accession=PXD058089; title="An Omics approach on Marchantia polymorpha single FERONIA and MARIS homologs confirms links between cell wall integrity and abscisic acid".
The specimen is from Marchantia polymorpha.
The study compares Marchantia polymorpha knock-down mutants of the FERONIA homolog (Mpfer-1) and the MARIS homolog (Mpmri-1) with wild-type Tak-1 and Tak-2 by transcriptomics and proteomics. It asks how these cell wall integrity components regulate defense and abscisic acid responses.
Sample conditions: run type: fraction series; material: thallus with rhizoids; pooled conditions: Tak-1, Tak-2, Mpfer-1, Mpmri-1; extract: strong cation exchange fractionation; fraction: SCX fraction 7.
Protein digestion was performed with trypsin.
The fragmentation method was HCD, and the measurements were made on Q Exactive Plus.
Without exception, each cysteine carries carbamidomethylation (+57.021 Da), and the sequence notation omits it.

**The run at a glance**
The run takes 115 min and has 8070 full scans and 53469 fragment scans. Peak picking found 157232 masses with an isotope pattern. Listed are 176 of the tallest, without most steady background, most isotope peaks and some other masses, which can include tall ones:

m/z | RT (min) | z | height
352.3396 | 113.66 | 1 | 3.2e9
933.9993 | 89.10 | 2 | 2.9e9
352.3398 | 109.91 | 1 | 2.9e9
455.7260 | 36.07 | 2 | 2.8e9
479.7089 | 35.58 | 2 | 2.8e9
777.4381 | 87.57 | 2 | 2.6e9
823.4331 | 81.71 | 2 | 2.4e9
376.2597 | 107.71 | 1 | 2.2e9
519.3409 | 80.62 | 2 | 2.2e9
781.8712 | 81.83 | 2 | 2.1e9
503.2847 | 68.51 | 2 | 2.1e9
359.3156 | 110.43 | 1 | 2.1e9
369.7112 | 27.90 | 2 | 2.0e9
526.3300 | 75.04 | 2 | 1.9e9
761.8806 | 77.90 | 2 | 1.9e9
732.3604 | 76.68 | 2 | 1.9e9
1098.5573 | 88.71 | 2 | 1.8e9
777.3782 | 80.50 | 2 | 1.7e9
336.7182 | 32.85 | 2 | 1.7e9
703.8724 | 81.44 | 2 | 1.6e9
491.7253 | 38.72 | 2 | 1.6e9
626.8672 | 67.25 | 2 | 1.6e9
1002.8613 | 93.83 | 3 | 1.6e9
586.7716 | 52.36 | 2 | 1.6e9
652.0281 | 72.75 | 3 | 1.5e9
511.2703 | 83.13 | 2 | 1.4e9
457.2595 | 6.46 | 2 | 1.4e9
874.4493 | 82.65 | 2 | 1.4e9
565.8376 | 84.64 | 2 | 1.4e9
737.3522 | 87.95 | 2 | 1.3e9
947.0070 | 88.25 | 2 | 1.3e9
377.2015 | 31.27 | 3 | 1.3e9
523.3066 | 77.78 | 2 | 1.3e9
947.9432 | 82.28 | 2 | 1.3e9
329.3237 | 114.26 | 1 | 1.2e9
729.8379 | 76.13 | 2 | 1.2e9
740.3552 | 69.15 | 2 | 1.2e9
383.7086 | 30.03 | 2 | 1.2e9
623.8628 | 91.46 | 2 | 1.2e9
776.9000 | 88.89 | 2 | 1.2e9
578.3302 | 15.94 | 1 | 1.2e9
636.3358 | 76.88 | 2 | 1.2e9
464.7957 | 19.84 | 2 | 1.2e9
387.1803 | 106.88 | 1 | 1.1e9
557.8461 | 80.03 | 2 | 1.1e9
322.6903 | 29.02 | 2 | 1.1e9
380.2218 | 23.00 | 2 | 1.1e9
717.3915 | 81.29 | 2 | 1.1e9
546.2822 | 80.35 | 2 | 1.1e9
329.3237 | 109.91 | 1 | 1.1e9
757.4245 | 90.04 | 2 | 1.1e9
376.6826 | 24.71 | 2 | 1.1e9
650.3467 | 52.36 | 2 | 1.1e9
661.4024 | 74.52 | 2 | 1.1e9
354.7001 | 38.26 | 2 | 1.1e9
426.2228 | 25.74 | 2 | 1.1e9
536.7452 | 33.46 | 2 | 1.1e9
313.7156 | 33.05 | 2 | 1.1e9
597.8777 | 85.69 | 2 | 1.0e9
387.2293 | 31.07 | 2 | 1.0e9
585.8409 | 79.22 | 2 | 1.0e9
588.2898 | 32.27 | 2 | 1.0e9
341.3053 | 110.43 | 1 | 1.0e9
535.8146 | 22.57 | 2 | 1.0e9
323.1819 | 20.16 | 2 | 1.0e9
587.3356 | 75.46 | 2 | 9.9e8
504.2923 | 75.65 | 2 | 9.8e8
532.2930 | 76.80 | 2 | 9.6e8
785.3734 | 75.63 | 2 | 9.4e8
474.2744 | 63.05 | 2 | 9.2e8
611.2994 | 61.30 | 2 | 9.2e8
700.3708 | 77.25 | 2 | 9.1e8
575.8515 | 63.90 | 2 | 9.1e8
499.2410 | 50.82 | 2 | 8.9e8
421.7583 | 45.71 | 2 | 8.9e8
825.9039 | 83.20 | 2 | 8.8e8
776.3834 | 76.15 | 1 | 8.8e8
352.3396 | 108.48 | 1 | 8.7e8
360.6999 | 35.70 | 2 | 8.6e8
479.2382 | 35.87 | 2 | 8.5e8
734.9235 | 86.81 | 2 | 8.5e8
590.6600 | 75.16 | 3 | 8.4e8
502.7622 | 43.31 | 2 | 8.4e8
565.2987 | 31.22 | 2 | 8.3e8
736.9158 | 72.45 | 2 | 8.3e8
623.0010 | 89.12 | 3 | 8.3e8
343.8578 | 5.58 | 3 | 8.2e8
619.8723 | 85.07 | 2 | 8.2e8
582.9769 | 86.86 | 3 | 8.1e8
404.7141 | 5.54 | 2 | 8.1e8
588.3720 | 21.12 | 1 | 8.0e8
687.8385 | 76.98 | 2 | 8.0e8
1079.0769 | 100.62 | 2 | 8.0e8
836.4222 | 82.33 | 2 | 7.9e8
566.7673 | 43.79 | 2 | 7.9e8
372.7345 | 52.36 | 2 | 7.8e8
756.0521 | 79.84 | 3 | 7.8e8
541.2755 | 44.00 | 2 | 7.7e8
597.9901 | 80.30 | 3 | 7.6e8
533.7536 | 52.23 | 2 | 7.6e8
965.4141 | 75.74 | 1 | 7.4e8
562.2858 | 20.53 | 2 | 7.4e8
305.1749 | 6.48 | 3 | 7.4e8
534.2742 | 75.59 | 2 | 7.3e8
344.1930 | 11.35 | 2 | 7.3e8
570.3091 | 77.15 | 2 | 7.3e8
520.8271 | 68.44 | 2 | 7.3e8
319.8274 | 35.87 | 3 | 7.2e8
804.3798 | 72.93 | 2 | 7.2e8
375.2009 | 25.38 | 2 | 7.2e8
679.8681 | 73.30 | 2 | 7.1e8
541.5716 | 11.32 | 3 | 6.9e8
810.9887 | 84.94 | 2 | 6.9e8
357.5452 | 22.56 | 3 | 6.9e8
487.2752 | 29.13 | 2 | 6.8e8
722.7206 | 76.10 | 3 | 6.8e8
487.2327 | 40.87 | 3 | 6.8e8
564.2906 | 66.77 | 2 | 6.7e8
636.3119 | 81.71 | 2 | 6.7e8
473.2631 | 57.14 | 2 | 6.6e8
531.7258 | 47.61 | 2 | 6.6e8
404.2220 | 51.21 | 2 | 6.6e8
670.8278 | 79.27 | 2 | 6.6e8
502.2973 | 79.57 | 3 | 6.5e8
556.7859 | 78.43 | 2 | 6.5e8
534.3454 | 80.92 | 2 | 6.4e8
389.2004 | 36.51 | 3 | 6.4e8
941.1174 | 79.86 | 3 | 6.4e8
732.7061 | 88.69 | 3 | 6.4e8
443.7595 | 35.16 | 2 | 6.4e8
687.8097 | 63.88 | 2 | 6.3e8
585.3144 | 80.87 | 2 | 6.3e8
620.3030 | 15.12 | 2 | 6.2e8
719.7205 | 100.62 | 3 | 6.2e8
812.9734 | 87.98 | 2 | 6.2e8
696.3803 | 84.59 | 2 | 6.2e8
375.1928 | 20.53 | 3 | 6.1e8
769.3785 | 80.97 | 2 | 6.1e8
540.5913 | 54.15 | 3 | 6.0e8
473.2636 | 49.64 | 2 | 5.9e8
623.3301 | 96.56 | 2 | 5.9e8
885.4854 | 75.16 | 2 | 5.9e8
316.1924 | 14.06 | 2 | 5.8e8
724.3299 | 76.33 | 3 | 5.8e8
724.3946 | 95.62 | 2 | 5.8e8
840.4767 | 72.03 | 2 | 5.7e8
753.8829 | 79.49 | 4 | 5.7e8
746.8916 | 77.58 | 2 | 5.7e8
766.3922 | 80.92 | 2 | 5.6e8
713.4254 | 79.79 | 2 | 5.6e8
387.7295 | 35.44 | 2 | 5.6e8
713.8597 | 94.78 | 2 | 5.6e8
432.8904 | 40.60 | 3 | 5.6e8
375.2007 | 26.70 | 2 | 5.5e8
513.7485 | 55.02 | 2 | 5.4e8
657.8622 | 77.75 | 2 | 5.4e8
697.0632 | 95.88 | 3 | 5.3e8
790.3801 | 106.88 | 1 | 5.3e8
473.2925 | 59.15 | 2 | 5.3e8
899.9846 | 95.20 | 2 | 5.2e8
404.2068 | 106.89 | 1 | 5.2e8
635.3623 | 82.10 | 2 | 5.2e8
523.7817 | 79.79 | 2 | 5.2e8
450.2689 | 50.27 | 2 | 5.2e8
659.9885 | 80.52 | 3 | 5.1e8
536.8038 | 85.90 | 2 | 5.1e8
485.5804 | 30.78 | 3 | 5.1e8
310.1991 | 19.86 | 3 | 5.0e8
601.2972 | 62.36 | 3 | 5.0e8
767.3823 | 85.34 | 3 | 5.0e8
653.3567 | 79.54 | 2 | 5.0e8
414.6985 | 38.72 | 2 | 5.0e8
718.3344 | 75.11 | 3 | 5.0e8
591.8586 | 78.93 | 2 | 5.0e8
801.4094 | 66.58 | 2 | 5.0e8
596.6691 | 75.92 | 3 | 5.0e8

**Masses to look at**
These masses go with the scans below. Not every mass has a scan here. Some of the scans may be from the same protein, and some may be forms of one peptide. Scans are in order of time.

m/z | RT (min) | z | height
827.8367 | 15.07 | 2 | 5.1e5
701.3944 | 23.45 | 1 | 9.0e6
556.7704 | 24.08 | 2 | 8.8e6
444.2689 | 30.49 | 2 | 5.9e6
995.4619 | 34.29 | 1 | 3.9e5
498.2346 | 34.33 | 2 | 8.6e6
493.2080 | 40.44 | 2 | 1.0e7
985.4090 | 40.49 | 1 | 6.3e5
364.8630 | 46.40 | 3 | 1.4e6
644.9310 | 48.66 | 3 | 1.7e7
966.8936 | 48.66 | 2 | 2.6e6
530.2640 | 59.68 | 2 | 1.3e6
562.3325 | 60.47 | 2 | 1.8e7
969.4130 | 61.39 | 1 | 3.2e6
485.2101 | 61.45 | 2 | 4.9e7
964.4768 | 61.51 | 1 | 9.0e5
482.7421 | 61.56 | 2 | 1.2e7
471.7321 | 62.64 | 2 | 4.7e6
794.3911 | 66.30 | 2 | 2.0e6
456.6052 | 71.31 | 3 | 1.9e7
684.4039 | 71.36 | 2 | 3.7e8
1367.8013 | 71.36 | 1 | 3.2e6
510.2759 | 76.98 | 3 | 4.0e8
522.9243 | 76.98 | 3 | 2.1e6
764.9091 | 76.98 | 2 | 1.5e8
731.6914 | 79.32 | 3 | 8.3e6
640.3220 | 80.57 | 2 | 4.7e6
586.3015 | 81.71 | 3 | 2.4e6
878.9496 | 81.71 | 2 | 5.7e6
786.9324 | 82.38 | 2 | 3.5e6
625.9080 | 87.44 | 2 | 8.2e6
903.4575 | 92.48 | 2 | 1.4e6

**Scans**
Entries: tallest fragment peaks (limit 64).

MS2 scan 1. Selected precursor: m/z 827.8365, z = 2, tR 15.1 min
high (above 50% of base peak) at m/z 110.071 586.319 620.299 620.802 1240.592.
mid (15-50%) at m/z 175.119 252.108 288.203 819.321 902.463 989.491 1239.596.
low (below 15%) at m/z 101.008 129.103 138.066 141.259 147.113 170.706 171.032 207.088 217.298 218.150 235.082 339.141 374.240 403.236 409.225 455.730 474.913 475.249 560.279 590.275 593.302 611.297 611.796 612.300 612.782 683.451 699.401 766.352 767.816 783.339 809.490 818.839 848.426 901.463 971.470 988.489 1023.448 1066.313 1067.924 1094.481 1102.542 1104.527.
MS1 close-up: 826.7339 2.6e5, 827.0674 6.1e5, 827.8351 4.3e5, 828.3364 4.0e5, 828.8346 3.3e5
Peak identities: -
Interpretation: not identified

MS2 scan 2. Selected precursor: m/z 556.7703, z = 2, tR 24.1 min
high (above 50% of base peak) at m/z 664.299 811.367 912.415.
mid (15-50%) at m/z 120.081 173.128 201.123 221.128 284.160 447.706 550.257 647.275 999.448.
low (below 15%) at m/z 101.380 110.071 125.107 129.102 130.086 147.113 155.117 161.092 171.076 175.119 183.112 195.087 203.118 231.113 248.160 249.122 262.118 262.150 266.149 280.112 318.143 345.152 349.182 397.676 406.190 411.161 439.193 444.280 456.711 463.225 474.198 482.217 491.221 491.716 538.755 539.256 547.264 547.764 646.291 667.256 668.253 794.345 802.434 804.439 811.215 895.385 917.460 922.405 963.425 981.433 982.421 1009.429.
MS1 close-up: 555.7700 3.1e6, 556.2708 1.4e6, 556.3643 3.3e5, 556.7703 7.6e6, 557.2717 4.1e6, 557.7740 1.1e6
Peak identities: 175.12 y1 +R | 262.15 y2 +S | 349.18 y3 +S | 463.23 y4 +N | 550.26 y5 +S | 664.30 y6 +N | 811.37 y7 +F | 406.19 y7^2 | 912.42 y8 +T | 456.71 y8^2 | 999.45 y9 +S | 201.12 b2 +LS | 646.29 y6-H2O | 647.28 y6-NH3 | 794.35 y7-NH3 | 397.68 y7-NH3^2 | 895.39 y8-NH3 | 447.71 y8-H2O^2 | 981.43 y9-H2O | 982.42 y9-NH3 | 491.22 y9-H2O^2 | 491.72 y9-NH3^2 | 183.11 b2-H2O | 284.16 b3-H2O | 173.13 a2 | 547.76 precursor-H2O^2 | 221.13 int(TF-CO) | 231.11 int(TF-H2O) | 249.12 int(TF) | 262.12 int(FN) | 120.08 imm. F
Interpretation: LSTFNSNSSR (99%)
From: C-terminal processing peptidase (Mp_6g10620, A0AAF6BQM9)

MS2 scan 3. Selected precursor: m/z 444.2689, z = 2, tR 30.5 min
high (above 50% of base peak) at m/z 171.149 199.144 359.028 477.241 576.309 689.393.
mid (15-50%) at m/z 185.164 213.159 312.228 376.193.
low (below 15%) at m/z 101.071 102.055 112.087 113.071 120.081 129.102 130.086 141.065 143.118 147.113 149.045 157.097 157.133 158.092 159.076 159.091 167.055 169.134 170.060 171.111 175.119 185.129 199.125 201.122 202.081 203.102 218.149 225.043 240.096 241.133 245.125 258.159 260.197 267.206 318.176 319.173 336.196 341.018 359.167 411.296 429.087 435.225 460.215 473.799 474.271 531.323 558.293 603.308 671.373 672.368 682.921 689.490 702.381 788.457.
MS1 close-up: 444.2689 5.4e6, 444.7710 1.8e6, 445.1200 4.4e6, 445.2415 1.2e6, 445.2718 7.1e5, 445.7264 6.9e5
Peak identities: 175.12 y1 +R | 319.17 y3 +GS | 376.19 y4 +G | 477.24 y5 +T | 576.31 y6 +V | 689.39 y7 +I | 788.46 y8 +V | 199.14 b2 +VV | 312.23 b3 +I | 411.30 b4 +V | 158.09 y1-NH3 | 245.13 y2-NH3 | 359.17 y4-NH3 | 460.22 y5-NH3 | 558.29 y6-H2O | 672.37 y7-NH3 | 336.20 y7-H2O^2 | 171.15 a2 | 141.07 int(TG-H2O) | 159.08 int(TG) | 185.16 int(VI-CO) | 201.12 int(VT) | 202.08 int(GGS) | 213.16 int(VI) | 112.09 imm. R-NH3
Interpretation: VVIVTGGSR (99%)
From: Ketoreductase domain-containing protein (AXG93_4321s1010, A0A176VRR1)

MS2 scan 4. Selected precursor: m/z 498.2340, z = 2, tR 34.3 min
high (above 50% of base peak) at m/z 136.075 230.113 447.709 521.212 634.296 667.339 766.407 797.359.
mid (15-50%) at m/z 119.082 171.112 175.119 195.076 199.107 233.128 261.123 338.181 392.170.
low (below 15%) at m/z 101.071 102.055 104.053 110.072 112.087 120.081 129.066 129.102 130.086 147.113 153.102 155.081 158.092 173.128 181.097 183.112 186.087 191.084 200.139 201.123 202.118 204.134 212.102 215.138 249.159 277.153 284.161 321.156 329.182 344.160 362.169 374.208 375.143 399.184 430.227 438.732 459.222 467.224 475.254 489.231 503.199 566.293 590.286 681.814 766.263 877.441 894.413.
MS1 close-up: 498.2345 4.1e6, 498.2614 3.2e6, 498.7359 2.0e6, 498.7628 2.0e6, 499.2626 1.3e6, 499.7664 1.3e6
Peak identities: 175.12 y1 +R | 392.17 y3 +CG | 521.21 y4 +E | 634.30 y5 +L | 797.36 y6 +Y | 399.18 y6^2 | 894.41 y7 +P | 447.71 y7^2 | 199.11 b2 +TP | 362.17 b3 +Y | 475.25 b4 +L | 158.09 y1-NH3 | 375.14 y3-NH3 | 503.20 y4-H2O | 181.10 b2-H2O | 344.16 b3-H2O | 171.11 a2 | 489.23 precursor-H2O^2 | 233.13 int(PY-CO) | 249.16 int(YL-CO) | 261.12 int(PY) | 277.15 int(YL) | 374.21 int(PYL) | 102.06 imm. E | 112.09 imm. R-NH3 | 136.08 imm. Y
Interpretation: TPYLECGR (99%)
From: 4-hydroxy-tetrahydrodipicolinate synthase (AXG93_3040s1170, A0A176VZT2)
Probably co-isolated: TQVTVEYR/2 at m/z 498.26, with 230.11 b2 | 329.18 b3 | 338.18 y2 | 430.23 b4 | 467.22 y3 | 566.29 y4 | 667.34 y5 | 766.41 y6

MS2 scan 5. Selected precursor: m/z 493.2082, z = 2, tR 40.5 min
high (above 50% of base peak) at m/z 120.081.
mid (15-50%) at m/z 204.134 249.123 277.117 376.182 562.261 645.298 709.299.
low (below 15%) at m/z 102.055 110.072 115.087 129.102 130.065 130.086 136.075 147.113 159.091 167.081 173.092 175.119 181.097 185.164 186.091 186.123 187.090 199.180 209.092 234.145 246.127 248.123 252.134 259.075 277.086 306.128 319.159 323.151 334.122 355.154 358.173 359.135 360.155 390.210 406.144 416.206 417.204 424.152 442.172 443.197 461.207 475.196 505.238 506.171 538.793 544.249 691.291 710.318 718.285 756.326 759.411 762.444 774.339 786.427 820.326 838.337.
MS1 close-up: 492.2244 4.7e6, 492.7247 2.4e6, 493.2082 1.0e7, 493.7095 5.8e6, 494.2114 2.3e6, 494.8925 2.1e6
Peak identities: 147.11 y1 +K | 204.13 y2 +G | 319.16 y3 +D | 376.18 y4 +G | 562.26 y5 +W | 709.30 y6 +M[+15.9949] | 355.15 y6^2 | 838.34 y7 +E | 277.12 b2 +FE | 424.15 b3 +M[+15.9949] | 129.10 y1-H2O | 130.09 y1-NH3 | 186.12 y2-H2O | 358.17 y4-H2O | 544.25 y5-H2O | 645.30 y6-CH4SO | 691.29 y6-H2O | 323.15 y6-CH4SO^2 | 774.34 y7-CH4SO | 820.33 y7-H2O | 360.16 b3-CH4SO | 406.14 b3-H2O | 718.29 b6-CH4SO | 249.12 a2 | 461.21 precursor-CH4SO^2 | 259.08 int(EM[+15.9949]-H2O) | 277.09 int(EM[+15.9949]) | 306.13 int(M[+15.9949]W-CO) | 334.12 int(M[+15.9949]W) | 359.14 int(WGD) | 506.17 int(M[+15.9949]WGD) | 102.06 imm. E | 120.08 imm. F | 159.09 imm. W
Interpretation: FEM[+15.9949]WGDGK (99%)
From: NAD-dependent epimerase/dehydratase domain-containing protein (AXG93_464s1100, A0A176WQI7)

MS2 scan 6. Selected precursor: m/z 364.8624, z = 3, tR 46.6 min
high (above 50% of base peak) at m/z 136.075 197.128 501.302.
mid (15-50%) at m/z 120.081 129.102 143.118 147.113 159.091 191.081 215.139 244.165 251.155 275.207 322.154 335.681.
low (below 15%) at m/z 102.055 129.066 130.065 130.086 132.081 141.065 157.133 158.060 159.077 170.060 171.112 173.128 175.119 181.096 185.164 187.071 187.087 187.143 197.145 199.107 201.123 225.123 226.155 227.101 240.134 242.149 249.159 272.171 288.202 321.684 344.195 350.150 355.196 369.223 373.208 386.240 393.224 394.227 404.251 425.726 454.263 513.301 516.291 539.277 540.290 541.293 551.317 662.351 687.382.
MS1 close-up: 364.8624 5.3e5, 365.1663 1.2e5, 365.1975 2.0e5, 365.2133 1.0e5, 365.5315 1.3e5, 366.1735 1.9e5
Peak identities: 147.11 y1 +K | 275.21 y2 +K | 404.25 y3 +E | 501.30 y4 +P | 251.16 y4^2 | 687.38 y5 +W | 344.20 y5^2 | 425.73 y6^2 +Y | 129.10 y1-H2O | 130.09 y1-NH3 | 386.24 y3-H2O | 242.15 y4-H2O^2 | 335.68 y5-NH3^2 | 225.12 b2-H2O | 102.06 a1 | 215.14 a2 | 199.11 int(PE-CO) | 227.10 int(PE) | 322.15 int(YW-CO) | 350.15 int(YW) | 355.20 int(PEK) | 136.08 imm. Y | 159.09 imm. W
Interpretation: ELYWPEKK (99%)
From: NAD-dependent epimerase/dehydratase domain-containing protein (AXG93_464s1100, A0A176WQI7)

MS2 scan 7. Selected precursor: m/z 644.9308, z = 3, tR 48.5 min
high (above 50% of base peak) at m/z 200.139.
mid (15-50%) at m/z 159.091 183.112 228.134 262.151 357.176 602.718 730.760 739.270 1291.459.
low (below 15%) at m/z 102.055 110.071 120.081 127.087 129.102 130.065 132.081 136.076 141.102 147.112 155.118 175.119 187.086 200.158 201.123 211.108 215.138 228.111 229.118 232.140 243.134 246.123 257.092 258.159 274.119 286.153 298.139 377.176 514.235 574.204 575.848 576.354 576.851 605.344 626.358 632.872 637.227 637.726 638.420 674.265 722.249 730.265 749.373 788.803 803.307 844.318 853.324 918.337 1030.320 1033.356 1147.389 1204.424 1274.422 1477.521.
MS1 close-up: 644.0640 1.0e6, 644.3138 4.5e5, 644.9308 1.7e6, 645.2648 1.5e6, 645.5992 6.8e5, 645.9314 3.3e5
Peak identities: 175.12 y1 +R | 262.15 y2 +S | 377.18 y3 +D | 514.24 y4 +H | 674.27 y5 +C | 803.31 y6 +E | 918.34 y7 +D | 1033.36 y8 +D | 1147.39 y9 +N | 574.20 y9^2 | 1204.42 y10 +G | 602.72 y10^2 | 1291.46 y11 +S | 1477.52 y12 +W | 739.27 y12^2 | 788.80 y13^2 +V | 853.32 y14^2 +E | 228.13 b2 +NI | 357.18 b3 +E | 1274.42 y11-NH3 | 637.23 y11-H2O^2 | 637.73 y11-NH3^2 | 730.27 y12-H2O^2 | 730.76 y12-NH3^2 | 844.32 y14-H2O^2 | 211.11 b2-NH3 | 200.14 a2 | 201.12 int(EV-CO) | 215.14 int(IE-CO) | 229.12 int(EV) | 243.13 int(IE) | 246.12 int(WS-CO) | 258.16 int(VW-CO) | 274.12 int(WS) | 286.15 int(VW) | 102.06 imm. E | 110.07 imm. H | 159.09 imm. W
Interpretation: NIEVWSGNDDECHDSR (99%)
From: 4-hydroxy-tetrahydrodipicolinate synthase (AXG93_3040s1170, A0A176VZT2)

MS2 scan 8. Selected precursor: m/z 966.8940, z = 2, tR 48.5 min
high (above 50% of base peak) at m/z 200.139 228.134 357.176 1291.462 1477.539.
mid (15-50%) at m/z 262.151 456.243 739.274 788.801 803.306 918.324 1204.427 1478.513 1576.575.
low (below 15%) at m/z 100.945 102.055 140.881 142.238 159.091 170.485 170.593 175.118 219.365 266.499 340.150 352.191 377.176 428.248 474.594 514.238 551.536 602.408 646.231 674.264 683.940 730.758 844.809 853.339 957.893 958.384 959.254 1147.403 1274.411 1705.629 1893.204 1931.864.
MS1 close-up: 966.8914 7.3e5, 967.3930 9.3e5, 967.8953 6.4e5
The same neutral mass as scan 7, at another charge and at about the same time. Recurring here: scan 7's y7, y9, y10, y11, y12, y12^2, y13^2 and y14^2.
Peak identities: 175.12 y1 +R | 262.15 y2 +S | 377.18 y3 +D | 514.24 y4 +H | 674.26 y5 +C | 803.31 y6 +E | 918.32 y7 +D | 1147.40 y9 +ND | 1204.43 y10 +G | 1291.46 y11 +S | 646.23 y11^2 | 1477.54 y12 +W | 739.27 y12^2 | 788.80 y13^2 +V | 1705.63 y14 +E | 853.34 y14^2 | 228.13 b2 +NI | 357.18 b3 +E | 456.24 b4 +V | 1274.41 y11-NH3 | 730.76 y12-NH3^2 | 844.81 y14-NH3^2 | 340.15 b3-NH3 | 200.14 a2 | 428.25 a4 | 957.89 precursor-H2O^2 | 958.38 precursor-NH3^2 | 102.06 imm. E | 159.09 imm. W
Interpretation: NIEVWSGNDDECHDSR (99%)
From: 4-hydroxy-tetrahydrodipicolinate synthase (AXG93_3040s1170, A0A176VZT2)

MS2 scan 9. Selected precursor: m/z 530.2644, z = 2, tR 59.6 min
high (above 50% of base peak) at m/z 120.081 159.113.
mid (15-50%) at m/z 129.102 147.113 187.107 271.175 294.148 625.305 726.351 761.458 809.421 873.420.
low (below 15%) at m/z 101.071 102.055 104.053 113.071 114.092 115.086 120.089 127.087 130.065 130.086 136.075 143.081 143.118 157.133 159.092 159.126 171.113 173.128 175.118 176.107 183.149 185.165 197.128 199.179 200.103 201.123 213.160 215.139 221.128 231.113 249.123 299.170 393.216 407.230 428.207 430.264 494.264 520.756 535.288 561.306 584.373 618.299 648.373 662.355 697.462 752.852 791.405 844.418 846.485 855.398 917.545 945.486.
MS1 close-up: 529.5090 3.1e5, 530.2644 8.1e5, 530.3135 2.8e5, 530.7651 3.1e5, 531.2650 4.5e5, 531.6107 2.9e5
Peak identities: 147.11 y1 +K | 294.15 y2 +M[+15.9949] | 393.22 y3 +V | 494.26 y4 +T | 625.31 y5 +M | 726.35 y6 +T | 873.42 y7 +F | 187.11 b2 +SV | 129.10 y1-H2O | 130.09 y1-NH3 | 430.26 y4-CH4SO | 561.31 y5-CH4SO | 662.36 y6-CH4SO | 809.42 y7-CH4SO | 428.21 y7-H2O^2 | 159.11 a2 | 173.13 int(TV-CO) | 201.12 int(TV) | 221.13 int(FT-CO) | 231.11 int(FT-H2O) | 249.12 int(FT) | 104.05 imm. M | 120.08 imm. F
Interpretation: SVFTMTVM[+15.9949]K (99%)
From: COBRA C-terminal domain-containing protein (Mp_1g17600, A0AAF6AR95)
Probably co-isolated: AAGVILQM[+15.9949]IK/2 at m/z 530.32, with 143.08 b2 | 200.10 b3 | 299.17 b4 | 407.23 y3 | 535.29 y4 | 648.37 y5 | 761.46 y6 | 917.55 y8

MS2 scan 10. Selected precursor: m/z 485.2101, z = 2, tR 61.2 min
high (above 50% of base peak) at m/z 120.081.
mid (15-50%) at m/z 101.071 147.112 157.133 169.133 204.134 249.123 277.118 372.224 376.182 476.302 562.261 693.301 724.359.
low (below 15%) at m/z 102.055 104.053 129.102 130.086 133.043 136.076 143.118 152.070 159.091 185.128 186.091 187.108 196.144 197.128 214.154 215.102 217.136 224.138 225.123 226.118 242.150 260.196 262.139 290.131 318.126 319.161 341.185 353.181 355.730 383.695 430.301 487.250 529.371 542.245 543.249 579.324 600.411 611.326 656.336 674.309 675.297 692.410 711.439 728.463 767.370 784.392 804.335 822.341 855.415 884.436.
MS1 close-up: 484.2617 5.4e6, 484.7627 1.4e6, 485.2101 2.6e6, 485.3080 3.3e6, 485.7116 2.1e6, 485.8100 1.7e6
Relative to scan 5, the neutral mass is about 16.00 Da lighter. Shared peaks include that scan's b2, y1, y2, y3, y4 and y5. Moved by the same mass: scan 5's y6 to 693.30, y7 to 822.34.
Peak identities: 147.11 y1 +K | 204.13 y2 +G | 319.16 y3 +D | 376.18 y4 +G | 562.26 y5 +W | 693.30 y6 +M | 822.34 y7 +E | 277.12 b2 +FE | 129.10 y1-H2O | 130.09 y1-NH3 | 187.11 y2-NH3 | 675.30 y6-H2O | 804.34 y7-H2O | 249.12 a2 | 290.13 int(MW-CO) | 318.13 int(MW) | 102.06 imm. E | 104.05 imm. M | 120.08 imm. F | 159.09 imm. W
Interpretation: FEMWGDGK (99%)
From: NAD-dependent epimerase/dehydratase domain-containing protein (AXG93_464s1100, A0A176WQI7)

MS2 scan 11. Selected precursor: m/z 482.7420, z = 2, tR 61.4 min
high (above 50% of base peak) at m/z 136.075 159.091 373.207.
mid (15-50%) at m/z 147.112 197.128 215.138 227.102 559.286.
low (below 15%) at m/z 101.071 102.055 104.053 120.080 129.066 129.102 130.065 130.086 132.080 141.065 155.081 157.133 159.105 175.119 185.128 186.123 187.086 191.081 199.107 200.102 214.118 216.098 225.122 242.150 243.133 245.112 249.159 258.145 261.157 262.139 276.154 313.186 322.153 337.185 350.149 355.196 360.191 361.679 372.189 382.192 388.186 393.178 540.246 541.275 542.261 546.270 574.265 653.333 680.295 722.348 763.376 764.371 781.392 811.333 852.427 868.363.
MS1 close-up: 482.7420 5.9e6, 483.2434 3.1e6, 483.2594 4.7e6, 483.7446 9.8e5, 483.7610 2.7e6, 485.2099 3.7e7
Compared with scan 6, this peptide measures about 128.10 Da lighter. Recurring here: scan 6's y1. Moved by the same mass, divided by the ion's charge: scan 6's y3 to 276.15 (y2 here), y4 to 373.21 (y3 here), y5 to 559.29 (y4 here), y6^2 to 361.68 (y5^2 here).
Peak identities: 147.11 y1 +K | 276.15 y2 +E | 373.21 y3 +P | 559.29 y4 +W | 722.35 y5 +Y | 361.68 y5^2 | 243.13 b2 +EL | 129.10 y1-H2O | 130.09 y1-NH3 | 258.15 y2-H2O | 355.20 y3-H2O | 541.28 y4-H2O | 542.26 y4-NH3 | 225.12 b2-H2O | 388.19 b3-H2O | 574.27 b4-H2O | 102.06 a1 | 215.14 a2 | 199.11 int(PE-CO) | 227.10 int(PE) | 322.15 int(YW-CO) | 350.15 int(YW) | 136.08 imm. Y | 159.09 imm. W
Interpretation: ELYWPEK (99%)
From: NAD-dependent epimerase/dehydratase domain-containing protein (AXG93_464s1100, A0A176WQI7)
Probably co-isolated: LAQIFMDK/2 at m/z 483.26, with 185.13 b2 | 262.14 y2 | 313.19 b3 | 393.18 y3 | 540.25 y4 | 653.33 y5 | 781.39 y6 | 852.43 y7

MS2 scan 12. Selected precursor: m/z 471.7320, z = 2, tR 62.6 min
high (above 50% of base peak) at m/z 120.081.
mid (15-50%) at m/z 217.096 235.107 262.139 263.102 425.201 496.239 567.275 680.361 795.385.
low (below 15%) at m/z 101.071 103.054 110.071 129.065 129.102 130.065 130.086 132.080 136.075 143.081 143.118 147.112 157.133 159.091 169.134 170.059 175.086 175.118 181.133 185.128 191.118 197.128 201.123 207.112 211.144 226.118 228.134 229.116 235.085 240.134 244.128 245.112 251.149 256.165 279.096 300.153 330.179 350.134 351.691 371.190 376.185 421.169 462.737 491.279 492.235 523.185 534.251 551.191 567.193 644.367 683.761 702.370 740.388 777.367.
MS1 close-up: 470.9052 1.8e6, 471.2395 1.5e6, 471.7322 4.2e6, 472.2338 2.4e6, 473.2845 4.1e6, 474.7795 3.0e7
Peak identities: 147.11 y1 +K | 262.14 y2 +D | 425.20 y3 +Y | 496.24 y4 +A | 567.28 y5 +A | 680.36 y6 +L | 795.39 y7 +D | 263.10 b2 +FD | 376.19 b3 +L | 129.10 y1-H2O | 130.09 y1-NH3 | 244.13 y2-H2O | 245.11 y2-NH3 | 235.11 a2 | 143.08 int(AA) | 157.13 int(LA-CO) | 185.13 int(LA) | 201.12 int(DL-CO) | 229.12 int(DL) | 256.17 int(LAA) | 279.10 int(YD) | 300.15 int(DLA) | 350.13 int(AYD) | 371.19 int(DLAA) | 421.17 int(AAYD) | 120.08 imm. F | 136.08 imm. Y
Interpretation: FDLAAYDK (99%)
From: 4-hydroxy-tetrahydrodipicolinate synthase (AXG93_3040s1170, A0A176VZT2)

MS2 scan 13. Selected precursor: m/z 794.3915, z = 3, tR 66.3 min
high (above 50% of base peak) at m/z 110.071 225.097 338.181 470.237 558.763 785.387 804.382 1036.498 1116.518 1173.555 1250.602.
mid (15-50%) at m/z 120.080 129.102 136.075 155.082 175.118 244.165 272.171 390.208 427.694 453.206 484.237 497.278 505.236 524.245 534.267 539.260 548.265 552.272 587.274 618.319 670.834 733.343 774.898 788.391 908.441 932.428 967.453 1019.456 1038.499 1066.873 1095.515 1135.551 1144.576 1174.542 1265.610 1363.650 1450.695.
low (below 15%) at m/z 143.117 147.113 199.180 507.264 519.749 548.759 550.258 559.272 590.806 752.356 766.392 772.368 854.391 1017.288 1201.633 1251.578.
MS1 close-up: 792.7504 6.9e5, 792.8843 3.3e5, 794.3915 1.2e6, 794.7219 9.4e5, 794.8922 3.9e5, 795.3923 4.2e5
Peak identities: -
Interpretation: not identified

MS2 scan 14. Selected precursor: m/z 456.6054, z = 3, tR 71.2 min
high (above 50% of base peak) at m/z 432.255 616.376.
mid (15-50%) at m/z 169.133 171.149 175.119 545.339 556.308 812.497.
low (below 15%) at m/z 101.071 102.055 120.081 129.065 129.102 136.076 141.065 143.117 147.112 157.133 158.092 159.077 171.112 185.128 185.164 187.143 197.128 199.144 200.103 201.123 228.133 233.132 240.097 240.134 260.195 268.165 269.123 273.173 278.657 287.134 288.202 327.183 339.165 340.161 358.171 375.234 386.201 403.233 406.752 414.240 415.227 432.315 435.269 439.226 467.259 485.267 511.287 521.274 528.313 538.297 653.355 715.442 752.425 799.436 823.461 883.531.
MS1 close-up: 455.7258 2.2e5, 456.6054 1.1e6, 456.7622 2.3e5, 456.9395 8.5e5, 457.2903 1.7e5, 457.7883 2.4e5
Peak identities: 175.12 y1 +R | 288.20 y2 +L | 375.23 y3 +S | 432.26 y4 +G | 545.34 y5 +L | 273.17 y5^2 | 616.38 y6 +A | 715.44 y7 +V | 812.50 y8 +P | 406.75 y8^2 | 883.53 y9 +A | 199.14 b2 +VV | 485.27 b5 +GTQ | 556.31 b6 +A | 653.36 b7 +P | 752.43 b8 +V | 823.46 b9 +A | 158.09 y1-NH3 | 414.24 y4-H2O | 415.23 y4-NH3 | 528.31 y5-NH3 | 467.26 b5-H2O | 538.30 b6-H2O | 171.15 a2 | 141.07 int(GT-H2O) | 143.12 int(VA-CO) | 157.13 int(AL-CO) | 159.08 int(GT) | 169.13 int(PV-CO) | 171.11 int(VA) | 185.13 int(AL) | 197.13 int(PV) | 200.10 int(QA) | 201.12 int(SL) | 268.17 int(APV) | 269.12 int(GTQ-H2O) | 287.13 int(GTQ) | 358.17 int(GTQA) | 386.20 int(VGTQ) | 101.07 imm. Q
Interpretation: VVGTQAPVALGSLR (99%)
From: NAD-dependent epimerase/dehydratase domain-containing protein (AXG93_464s1100, A0A176WQI7)

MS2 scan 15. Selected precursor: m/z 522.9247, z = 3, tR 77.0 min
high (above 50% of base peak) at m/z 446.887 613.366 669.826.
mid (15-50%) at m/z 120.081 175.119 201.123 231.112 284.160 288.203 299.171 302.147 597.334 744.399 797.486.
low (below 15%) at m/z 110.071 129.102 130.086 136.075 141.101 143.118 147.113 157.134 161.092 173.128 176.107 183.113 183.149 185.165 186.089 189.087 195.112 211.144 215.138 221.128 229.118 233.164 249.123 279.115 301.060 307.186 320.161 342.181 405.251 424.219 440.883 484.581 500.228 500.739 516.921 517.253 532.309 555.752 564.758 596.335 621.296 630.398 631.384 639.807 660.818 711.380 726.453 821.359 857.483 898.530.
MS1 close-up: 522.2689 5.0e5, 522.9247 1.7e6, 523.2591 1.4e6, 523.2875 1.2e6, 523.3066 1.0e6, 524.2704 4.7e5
Peak identities: 175.12 y1 +R | 564.76 y10^2 | 621.30 y11^2 +I | 669.83 y12^2 +P | 446.89 y12^3 | 484.58 y13^3 +L | 229.12 b2 +DL | 555.75 y10-H2O^2 | 660.82 y12-H2O^2 | 201.12 a2 | 516.92 precursor-H2O^3 | 517.25 precursor-NH3^3 | 110.07 imm. H
Interpretation: DLPIEHIPGPEGVR and a calcium ion in place of two protons (+37.947 Da), position not fixed by the fragments (40%)
From: NAD-dependent epimerase/dehydratase domain-containing protein (AXG93_464s1100, A0A176WQI7), if the peptide is right

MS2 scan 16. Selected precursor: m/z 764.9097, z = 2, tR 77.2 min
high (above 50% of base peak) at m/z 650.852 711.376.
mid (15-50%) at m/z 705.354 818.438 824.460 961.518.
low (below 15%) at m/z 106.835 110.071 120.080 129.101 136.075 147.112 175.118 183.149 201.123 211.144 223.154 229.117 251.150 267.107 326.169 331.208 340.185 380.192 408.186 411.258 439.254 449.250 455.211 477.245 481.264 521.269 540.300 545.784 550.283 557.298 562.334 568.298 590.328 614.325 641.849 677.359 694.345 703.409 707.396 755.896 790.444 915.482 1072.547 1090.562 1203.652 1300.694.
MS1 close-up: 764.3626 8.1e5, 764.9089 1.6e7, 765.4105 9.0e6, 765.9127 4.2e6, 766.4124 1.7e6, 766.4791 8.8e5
Peak identities: 175.12 y1 +R | 331.21 y3 +GV | 557.30 y5 +PE | 614.33 y6 +G | 711.38 y7 +P | 824.46 y8 +I | 961.52 y9 +H | 481.26 y9^2 | 1090.56 y10 +E | 545.78 y10^2 | 1203.65 y11 +I | 1300.69 y12 +P | 650.85 y12^2 | 707.40 y13^2 +L | 229.12 b2 +DL | 326.17 b3 +P | 439.25 b4 +I | 568.30 b5 +E | 705.35 b6 +H | 818.44 b7 +I | 915.48 b8 +P | 694.35 y7-NH3 | 1072.55 y10-H2O | 641.85 y12-H2O^2 | 550.28 b5-H2O | 201.12 a2 | 411.26 a4 | 540.30 a5 | 677.36 a6 | 790.44 a7 | 755.90 precursor-H2O^2 | 183.15 int(LP-CO) | 211.14 int(LP) | 223.15 int(HI-CO) | 251.15 int(HI) | 267.11 int(EH) | 340.19 int(PIE) | 380.19 int(IEH) | 477.25 int(PIEH) | 590.33 int(PIEHI) | 110.07 imm. H
Interpretation: DLPIEHIPGPEGVR (99%)
From: NAD-dependent epimerase/dehydratase domain-containing protein (AXG93_464s1100, A0A176WQI7)

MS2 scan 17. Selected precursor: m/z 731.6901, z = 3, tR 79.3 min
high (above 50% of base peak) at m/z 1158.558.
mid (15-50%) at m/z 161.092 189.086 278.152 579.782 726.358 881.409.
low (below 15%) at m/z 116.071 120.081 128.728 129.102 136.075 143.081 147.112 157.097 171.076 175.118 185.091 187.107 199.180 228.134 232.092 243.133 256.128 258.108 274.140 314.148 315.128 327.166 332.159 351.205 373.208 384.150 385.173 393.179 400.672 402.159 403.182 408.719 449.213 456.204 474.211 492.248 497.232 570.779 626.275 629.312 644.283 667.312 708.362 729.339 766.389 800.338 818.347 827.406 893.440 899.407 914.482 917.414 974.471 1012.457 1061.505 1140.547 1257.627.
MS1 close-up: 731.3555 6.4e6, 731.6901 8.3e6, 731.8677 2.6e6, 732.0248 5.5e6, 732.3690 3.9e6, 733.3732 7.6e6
Peak identities: -
Interpretation: unassigned

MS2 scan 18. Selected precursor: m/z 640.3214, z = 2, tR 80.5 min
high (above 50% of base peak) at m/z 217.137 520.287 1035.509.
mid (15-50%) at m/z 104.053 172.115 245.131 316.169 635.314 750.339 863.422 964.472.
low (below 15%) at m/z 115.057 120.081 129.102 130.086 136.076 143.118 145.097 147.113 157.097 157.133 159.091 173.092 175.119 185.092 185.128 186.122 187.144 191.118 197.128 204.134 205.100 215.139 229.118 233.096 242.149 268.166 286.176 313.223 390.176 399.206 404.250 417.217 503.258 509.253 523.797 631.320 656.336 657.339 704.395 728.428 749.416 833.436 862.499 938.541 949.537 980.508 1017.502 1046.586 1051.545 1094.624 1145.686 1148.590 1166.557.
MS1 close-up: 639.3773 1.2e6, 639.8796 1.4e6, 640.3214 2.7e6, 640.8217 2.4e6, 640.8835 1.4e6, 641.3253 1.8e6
Peak identities: 175.12 y1 +R | 520.29 y4 +PFT | 635.31 y5 +D | 750.34 y6 +D | 863.42 y7 +L | 964.47 y8 +T | 1035.51 y9 +A | 1148.59 y10 +L | 245.13 b2 +ML | 316.17 b3 +A | 417.22 b4 +T | 503.26 y4-NH3 | 1017.50 y9-H2O | 509.25 y9-H2O^2 | 399.21 b4-H2O | 217.14 a2 | 631.32 precursor-H2O^2 | 145.10 int(AT-CO) | 157.13 int(LA-CO) | 173.09 int(AT) | 185.13 int(LA) | 187.14 int(TL-CO) | 197.13 int(TL-H2O) | 215.14 int(TL) | 229.12 int(LD) | 268.17 int(LAT-H2O) | 286.18 int(LAT) | 104.05 imm. M | 120.08 imm. F
Interpretation: MLATLDDPFTR (99%)
From: C-terminal processing peptidase (Mp_6g10620, A0AAF6BQM9)

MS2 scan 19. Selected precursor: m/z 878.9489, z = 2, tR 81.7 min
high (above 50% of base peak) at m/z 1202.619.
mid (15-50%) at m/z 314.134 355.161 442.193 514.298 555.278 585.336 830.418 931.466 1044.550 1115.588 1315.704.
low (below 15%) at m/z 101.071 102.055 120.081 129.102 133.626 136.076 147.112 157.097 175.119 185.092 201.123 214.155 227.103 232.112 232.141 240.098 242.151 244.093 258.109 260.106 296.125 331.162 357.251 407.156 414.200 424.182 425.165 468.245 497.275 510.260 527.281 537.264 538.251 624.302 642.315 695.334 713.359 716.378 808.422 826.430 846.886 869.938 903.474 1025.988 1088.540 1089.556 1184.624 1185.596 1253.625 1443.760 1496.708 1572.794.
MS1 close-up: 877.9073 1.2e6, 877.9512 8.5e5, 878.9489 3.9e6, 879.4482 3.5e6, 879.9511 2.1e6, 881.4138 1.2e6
Peak identities: 175.12 y1 +R | 514.30 y4 +PLE | 585.34 y5 +A | 716.38 y6 +M | 830.42 y7 +N | 931.47 y8 +T | 1044.55 y9 +L | 1115.59 y10 +A | 1202.62 y11 +S | 1315.70 y12 +I | 1443.76 y13 +Q | 1572.79 y14 +E | 185.09 b2 +SP | 314.13 b3 +E | 442.19 b4 +Q | 555.28 b5 +I | 642.32 b6 +S | 826.43 b8 +AL | 497.28 y4-NH3 | 1185.60 y11-NH3 | 296.13 b3-H2O | 424.18 b4-H2O | 425.17 b4-NH3 | 537.26 b5-H2O | 538.25 b5-NH3 | 624.30 b6-H2O | 695.33 b7-H2O | 808.42 b8-H2O | 157.10 a2 | 414.20 a4 | 527.28 a5 | 869.94 precursor-H2O^2 | 201.12 int(IS) | 214.16 int(QI-CO) | 227.10 int(PE) | 240.10 int(EQ-H2O) | 242.15 int(QI) | 258.11 int(EQ) | 355.16 int(PEQ) | 468.25 int(PEQI) | 101.07 imm. Q | 102.06 imm. E
Interpretation: SPEQISALTNMAPLER (99%)
From: Ketoreductase domain-containing protein (AXG93_4321s1010, A0A176VRR1)

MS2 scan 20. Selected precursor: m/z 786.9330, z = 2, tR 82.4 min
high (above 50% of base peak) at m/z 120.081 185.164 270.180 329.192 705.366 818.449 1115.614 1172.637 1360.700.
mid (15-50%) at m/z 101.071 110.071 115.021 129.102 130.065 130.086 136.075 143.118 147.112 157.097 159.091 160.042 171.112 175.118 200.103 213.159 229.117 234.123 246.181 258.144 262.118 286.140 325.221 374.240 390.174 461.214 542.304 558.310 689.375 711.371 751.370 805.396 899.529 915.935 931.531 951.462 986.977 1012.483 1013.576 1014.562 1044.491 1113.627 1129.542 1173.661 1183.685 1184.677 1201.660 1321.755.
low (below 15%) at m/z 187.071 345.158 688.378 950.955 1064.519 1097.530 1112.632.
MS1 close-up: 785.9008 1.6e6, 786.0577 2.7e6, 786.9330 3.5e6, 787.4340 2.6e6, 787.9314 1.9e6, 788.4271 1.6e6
Peak identities: 175.12 y1 +R | 329.19 y3 +PG | 542.30 y5 +NV | 705.37 y6 +Y | 818.45 y7 +I | 931.53 y8 +I | 1115.61 y10 +PS | 558.31 y10^2 | 1172.64 y11 +G | 1360.70 y13 +GM | 213.16 b2 +VI | 270.18 b3 +G | 185.16 a2 | 136.08 imm. Y
Interpretation: VIGMGPSIIYNVPGR (99%)
From: 4-hydroxy-tetrahydrodipicolinate synthase (AXG93_3040s1170, A0A176VZT2)

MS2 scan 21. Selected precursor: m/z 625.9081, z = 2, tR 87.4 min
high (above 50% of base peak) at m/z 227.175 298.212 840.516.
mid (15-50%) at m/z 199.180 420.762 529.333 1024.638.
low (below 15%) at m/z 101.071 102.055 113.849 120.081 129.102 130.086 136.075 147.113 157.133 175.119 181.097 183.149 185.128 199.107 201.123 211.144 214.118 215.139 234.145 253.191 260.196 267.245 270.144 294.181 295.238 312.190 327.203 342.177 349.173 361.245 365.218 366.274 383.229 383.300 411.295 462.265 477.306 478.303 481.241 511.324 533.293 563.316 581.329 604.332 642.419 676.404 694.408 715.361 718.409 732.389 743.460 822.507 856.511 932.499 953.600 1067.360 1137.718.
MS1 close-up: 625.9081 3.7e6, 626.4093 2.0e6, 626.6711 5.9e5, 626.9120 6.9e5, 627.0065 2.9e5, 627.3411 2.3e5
Peak identities: 147.11 y1 +K | 260.20 y2 +L | 361.25 y3 +T | 529.33 y5 +PA | 642.42 y6 +L | 743.46 y7 +T | 840.52 y8 +P | 420.76 y8^2 | 953.60 y9 +L | 477.31 y9^2 | 1024.64 y10 +A | 1137.72 y11 +L | 227.18 b2 +IL | 298.21 b3 +A | 411.30 b4 +L | 129.10 y1-H2O | 130.09 y1-NH3 | 511.32 y5-H2O | 822.51 y8-H2O | 199.18 a2 | 383.30 a4 | 157.13 int(LA-CO) | 181.10 int(PT-H2O) | 183.15 int(LP-CO) | 185.13 int(LA) | 199.11 int(PT) | 211.14 int(LP) | 215.14 int(TL) | 270.14 int(PAT) | 294.18 int(LPT-H2O) | 312.19 int(LPT) | 383.23 int(ALPT) | 581.33 int(PTLPAT)
Interpretation: ILALPTLPATLK (99%)
From: CAAX prenyl protease (MARPO_0151s0045, A0A2R6W546)

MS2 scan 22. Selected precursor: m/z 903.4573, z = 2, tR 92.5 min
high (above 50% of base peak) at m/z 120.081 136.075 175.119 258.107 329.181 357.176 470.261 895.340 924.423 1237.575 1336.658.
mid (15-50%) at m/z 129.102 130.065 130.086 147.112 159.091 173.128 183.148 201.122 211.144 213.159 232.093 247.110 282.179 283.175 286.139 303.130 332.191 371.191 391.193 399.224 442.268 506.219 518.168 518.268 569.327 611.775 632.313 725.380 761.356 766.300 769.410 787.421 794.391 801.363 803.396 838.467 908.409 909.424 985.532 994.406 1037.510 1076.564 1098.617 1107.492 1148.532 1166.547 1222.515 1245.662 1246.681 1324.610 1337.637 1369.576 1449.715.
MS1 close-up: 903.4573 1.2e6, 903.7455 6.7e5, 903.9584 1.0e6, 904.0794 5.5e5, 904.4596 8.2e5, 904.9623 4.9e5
Peak identities: 147.11 y1 +K | 332.19 y4 +GAG | 518.27 y5 +W | 632.31 y6 +N | 761.36 y7 +E | 924.42 y8 +Y | 1037.51 y9 +I | 1166.55 y10 +E | 1237.58 y11 +A | 1336.66 y12 +V | 1449.72 y13 +L | 725.38 y13^2 | 258.11 b3 +AAD | 357.18 b4 +V | 470.26 b5 +L | 569.33 b6 +V | 769.41 b8 +AE | 129.10 y1-H2O | 130.09 y1-NH3 | 1148.53 y10-H2O | 329.18 a4 | 442.27 a5 | 213.16 int(VL) | 286.14 int(ADV) | 399.22 int(ADVL) | 136.08 imm. Y | 159.09 imm. W
Interpretation: AADVLVAEIYENWGAGK (99%)
From: Ketoreductase domain-containing protein (AXG93_4321s1010, A0A176VRR1)

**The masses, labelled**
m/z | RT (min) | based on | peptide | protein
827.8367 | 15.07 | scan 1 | not assigned | -
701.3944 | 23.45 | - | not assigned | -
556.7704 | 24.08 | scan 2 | LSTFNSNSSR | C-terminal processing peptidase (A0AAF6BQM9)
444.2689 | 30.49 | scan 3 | VVIVTGGSR | Ketoreductase domain-containing protein (A0A176VRR1)
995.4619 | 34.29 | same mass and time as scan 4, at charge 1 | TPYLECGR | 4-hydroxy-tetrahydrodipicolinate synthase (A0A176VZT2)
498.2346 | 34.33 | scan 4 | TPYLECGR | 4-hydroxy-tetrahydrodipicolinate synthase (A0A176VZT2)
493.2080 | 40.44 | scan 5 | FEM[+15.9949]WGDGK | NAD-dependent epimerase/dehydratase domain-containing protein (A0A176WQI7)
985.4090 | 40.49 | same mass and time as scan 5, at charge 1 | FEM[+15.9949]WGDGK | NAD-dependent epimerase/dehydratase domain-containing protein (A0A176WQI7)
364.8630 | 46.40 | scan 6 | ELYWPEKK | NAD-dependent epimerase/dehydratase domain-containing protein (A0A176WQI7)
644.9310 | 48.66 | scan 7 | NIEVWSGNDDECHDSR | 4-hydroxy-tetrahydrodipicolinate synthase (A0A176VZT2)
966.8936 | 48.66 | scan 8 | NIEVWSGNDDECHDSR | 4-hydroxy-tetrahydrodipicolinate synthase (A0A176VZT2)
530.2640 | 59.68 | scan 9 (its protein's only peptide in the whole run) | SVFTMTVM[+15.9949]K | COBRA C-terminal domain-containing protein (A0AAF6AR95) (rests on one peptide)
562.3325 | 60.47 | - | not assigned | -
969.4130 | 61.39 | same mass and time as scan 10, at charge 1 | FEMWGDGK | NAD-dependent epimerase/dehydratase domain-containing protein (A0A176WQI7)
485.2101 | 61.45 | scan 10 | FEMWGDGK | NAD-dependent epimerase/dehydratase domain-containing protein (A0A176WQI7)
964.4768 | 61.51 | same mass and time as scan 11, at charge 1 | ELYWPEK | NAD-dependent epimerase/dehydratase domain-containing protein (A0A176WQI7)
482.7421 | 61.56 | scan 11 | ELYWPEK | NAD-dependent epimerase/dehydratase domain-containing protein (A0A176WQI7)
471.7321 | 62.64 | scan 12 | FDLAAYDK | 4-hydroxy-tetrahydrodipicolinate synthase (A0A176VZT2)
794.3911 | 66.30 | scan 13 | not assigned | -
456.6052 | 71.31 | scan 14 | VVGTQAPVALGSLR | NAD-dependent epimerase/dehydratase domain-containing protein (A0A176WQI7)
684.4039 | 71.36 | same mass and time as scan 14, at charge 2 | VVGTQAPVALGSLR | NAD-dependent epimerase/dehydratase domain-containing protein (A0A176WQI7)
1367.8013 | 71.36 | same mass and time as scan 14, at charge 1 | VVGTQAPVALGSLR | NAD-dependent epimerase/dehydratase domain-containing protein (A0A176WQI7)
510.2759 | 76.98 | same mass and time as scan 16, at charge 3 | DLPIEHIPGPEGVR | NAD-dependent epimerase/dehydratase domain-containing protein (A0A176WQI7)
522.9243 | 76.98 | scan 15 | DLPIEHIPGPEGVR, carrying a calcium ion in place of two protons (+37.947 Da) at an undetermined site (only a guess) | NAD-dependent epimerase/dehydratase domain-containing protein (A0A176WQI7), if the peptide is right
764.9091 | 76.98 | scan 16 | DLPIEHIPGPEGVR | NAD-dependent epimerase/dehydratase domain-containing protein (A0A176WQI7)
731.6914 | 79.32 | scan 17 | not assigned | -
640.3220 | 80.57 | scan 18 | MLATLDDPFTR | C-terminal processing peptidase (A0AAF6BQM9)
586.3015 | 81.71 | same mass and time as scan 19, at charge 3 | SPEQISALTNMAPLER | Ketoreductase domain-containing protein (A0A176VRR1)
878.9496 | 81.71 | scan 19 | SPEQISALTNMAPLER | Ketoreductase domain-containing protein (A0A176VRR1)
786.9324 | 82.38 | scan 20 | VIGMGPSIIYNVPGR | 4-hydroxy-tetrahydrodipicolinate synthase (A0A176VZT2)
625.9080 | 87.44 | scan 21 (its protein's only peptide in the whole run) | ILALPTLPATLK | CAAX prenyl protease (A0A2R6W546) (rests on one peptide)
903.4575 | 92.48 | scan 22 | AADVLVAEIYENWGAGK | Ketoreductase domain-containing protein (A0A176VRR1)

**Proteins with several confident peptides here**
- Scans 2 and 18: 2 peptides of C-terminal processing peptidase (Mp_6g10620, A0AAF6BQM9). These scans cover residues 200-210 and 347-356 of its 534 residues.
- Scans 3, 19 and 22: 3 peptides of Ketoreductase domain-containing protein (AXG93_4321s1010, A0A176VRR1). These scans cover residues 13-21, 48-64 and 206-221 of its 264 residues.
- Scans 4, 7, 8, 12 and 20: 4 peptides of 4-hydroxy-tetrahydrodipicolinate synthase (AXG93_3040s1170, A0A176VZT2). These scans cover residues 106-121, 217-231 and 269-284 of its 397 residues.
- Scans 5, 6, 10, 11, 14 and 16: 5 peptides of NAD-dependent epimerase/dehydratase domain-containing protein (AXG93_464s1100, A0A176WQI7). These scans cover residues 22-29, 235-242, 293-306 and 360-373 of its 379 residues. Scan 15 may belong here too.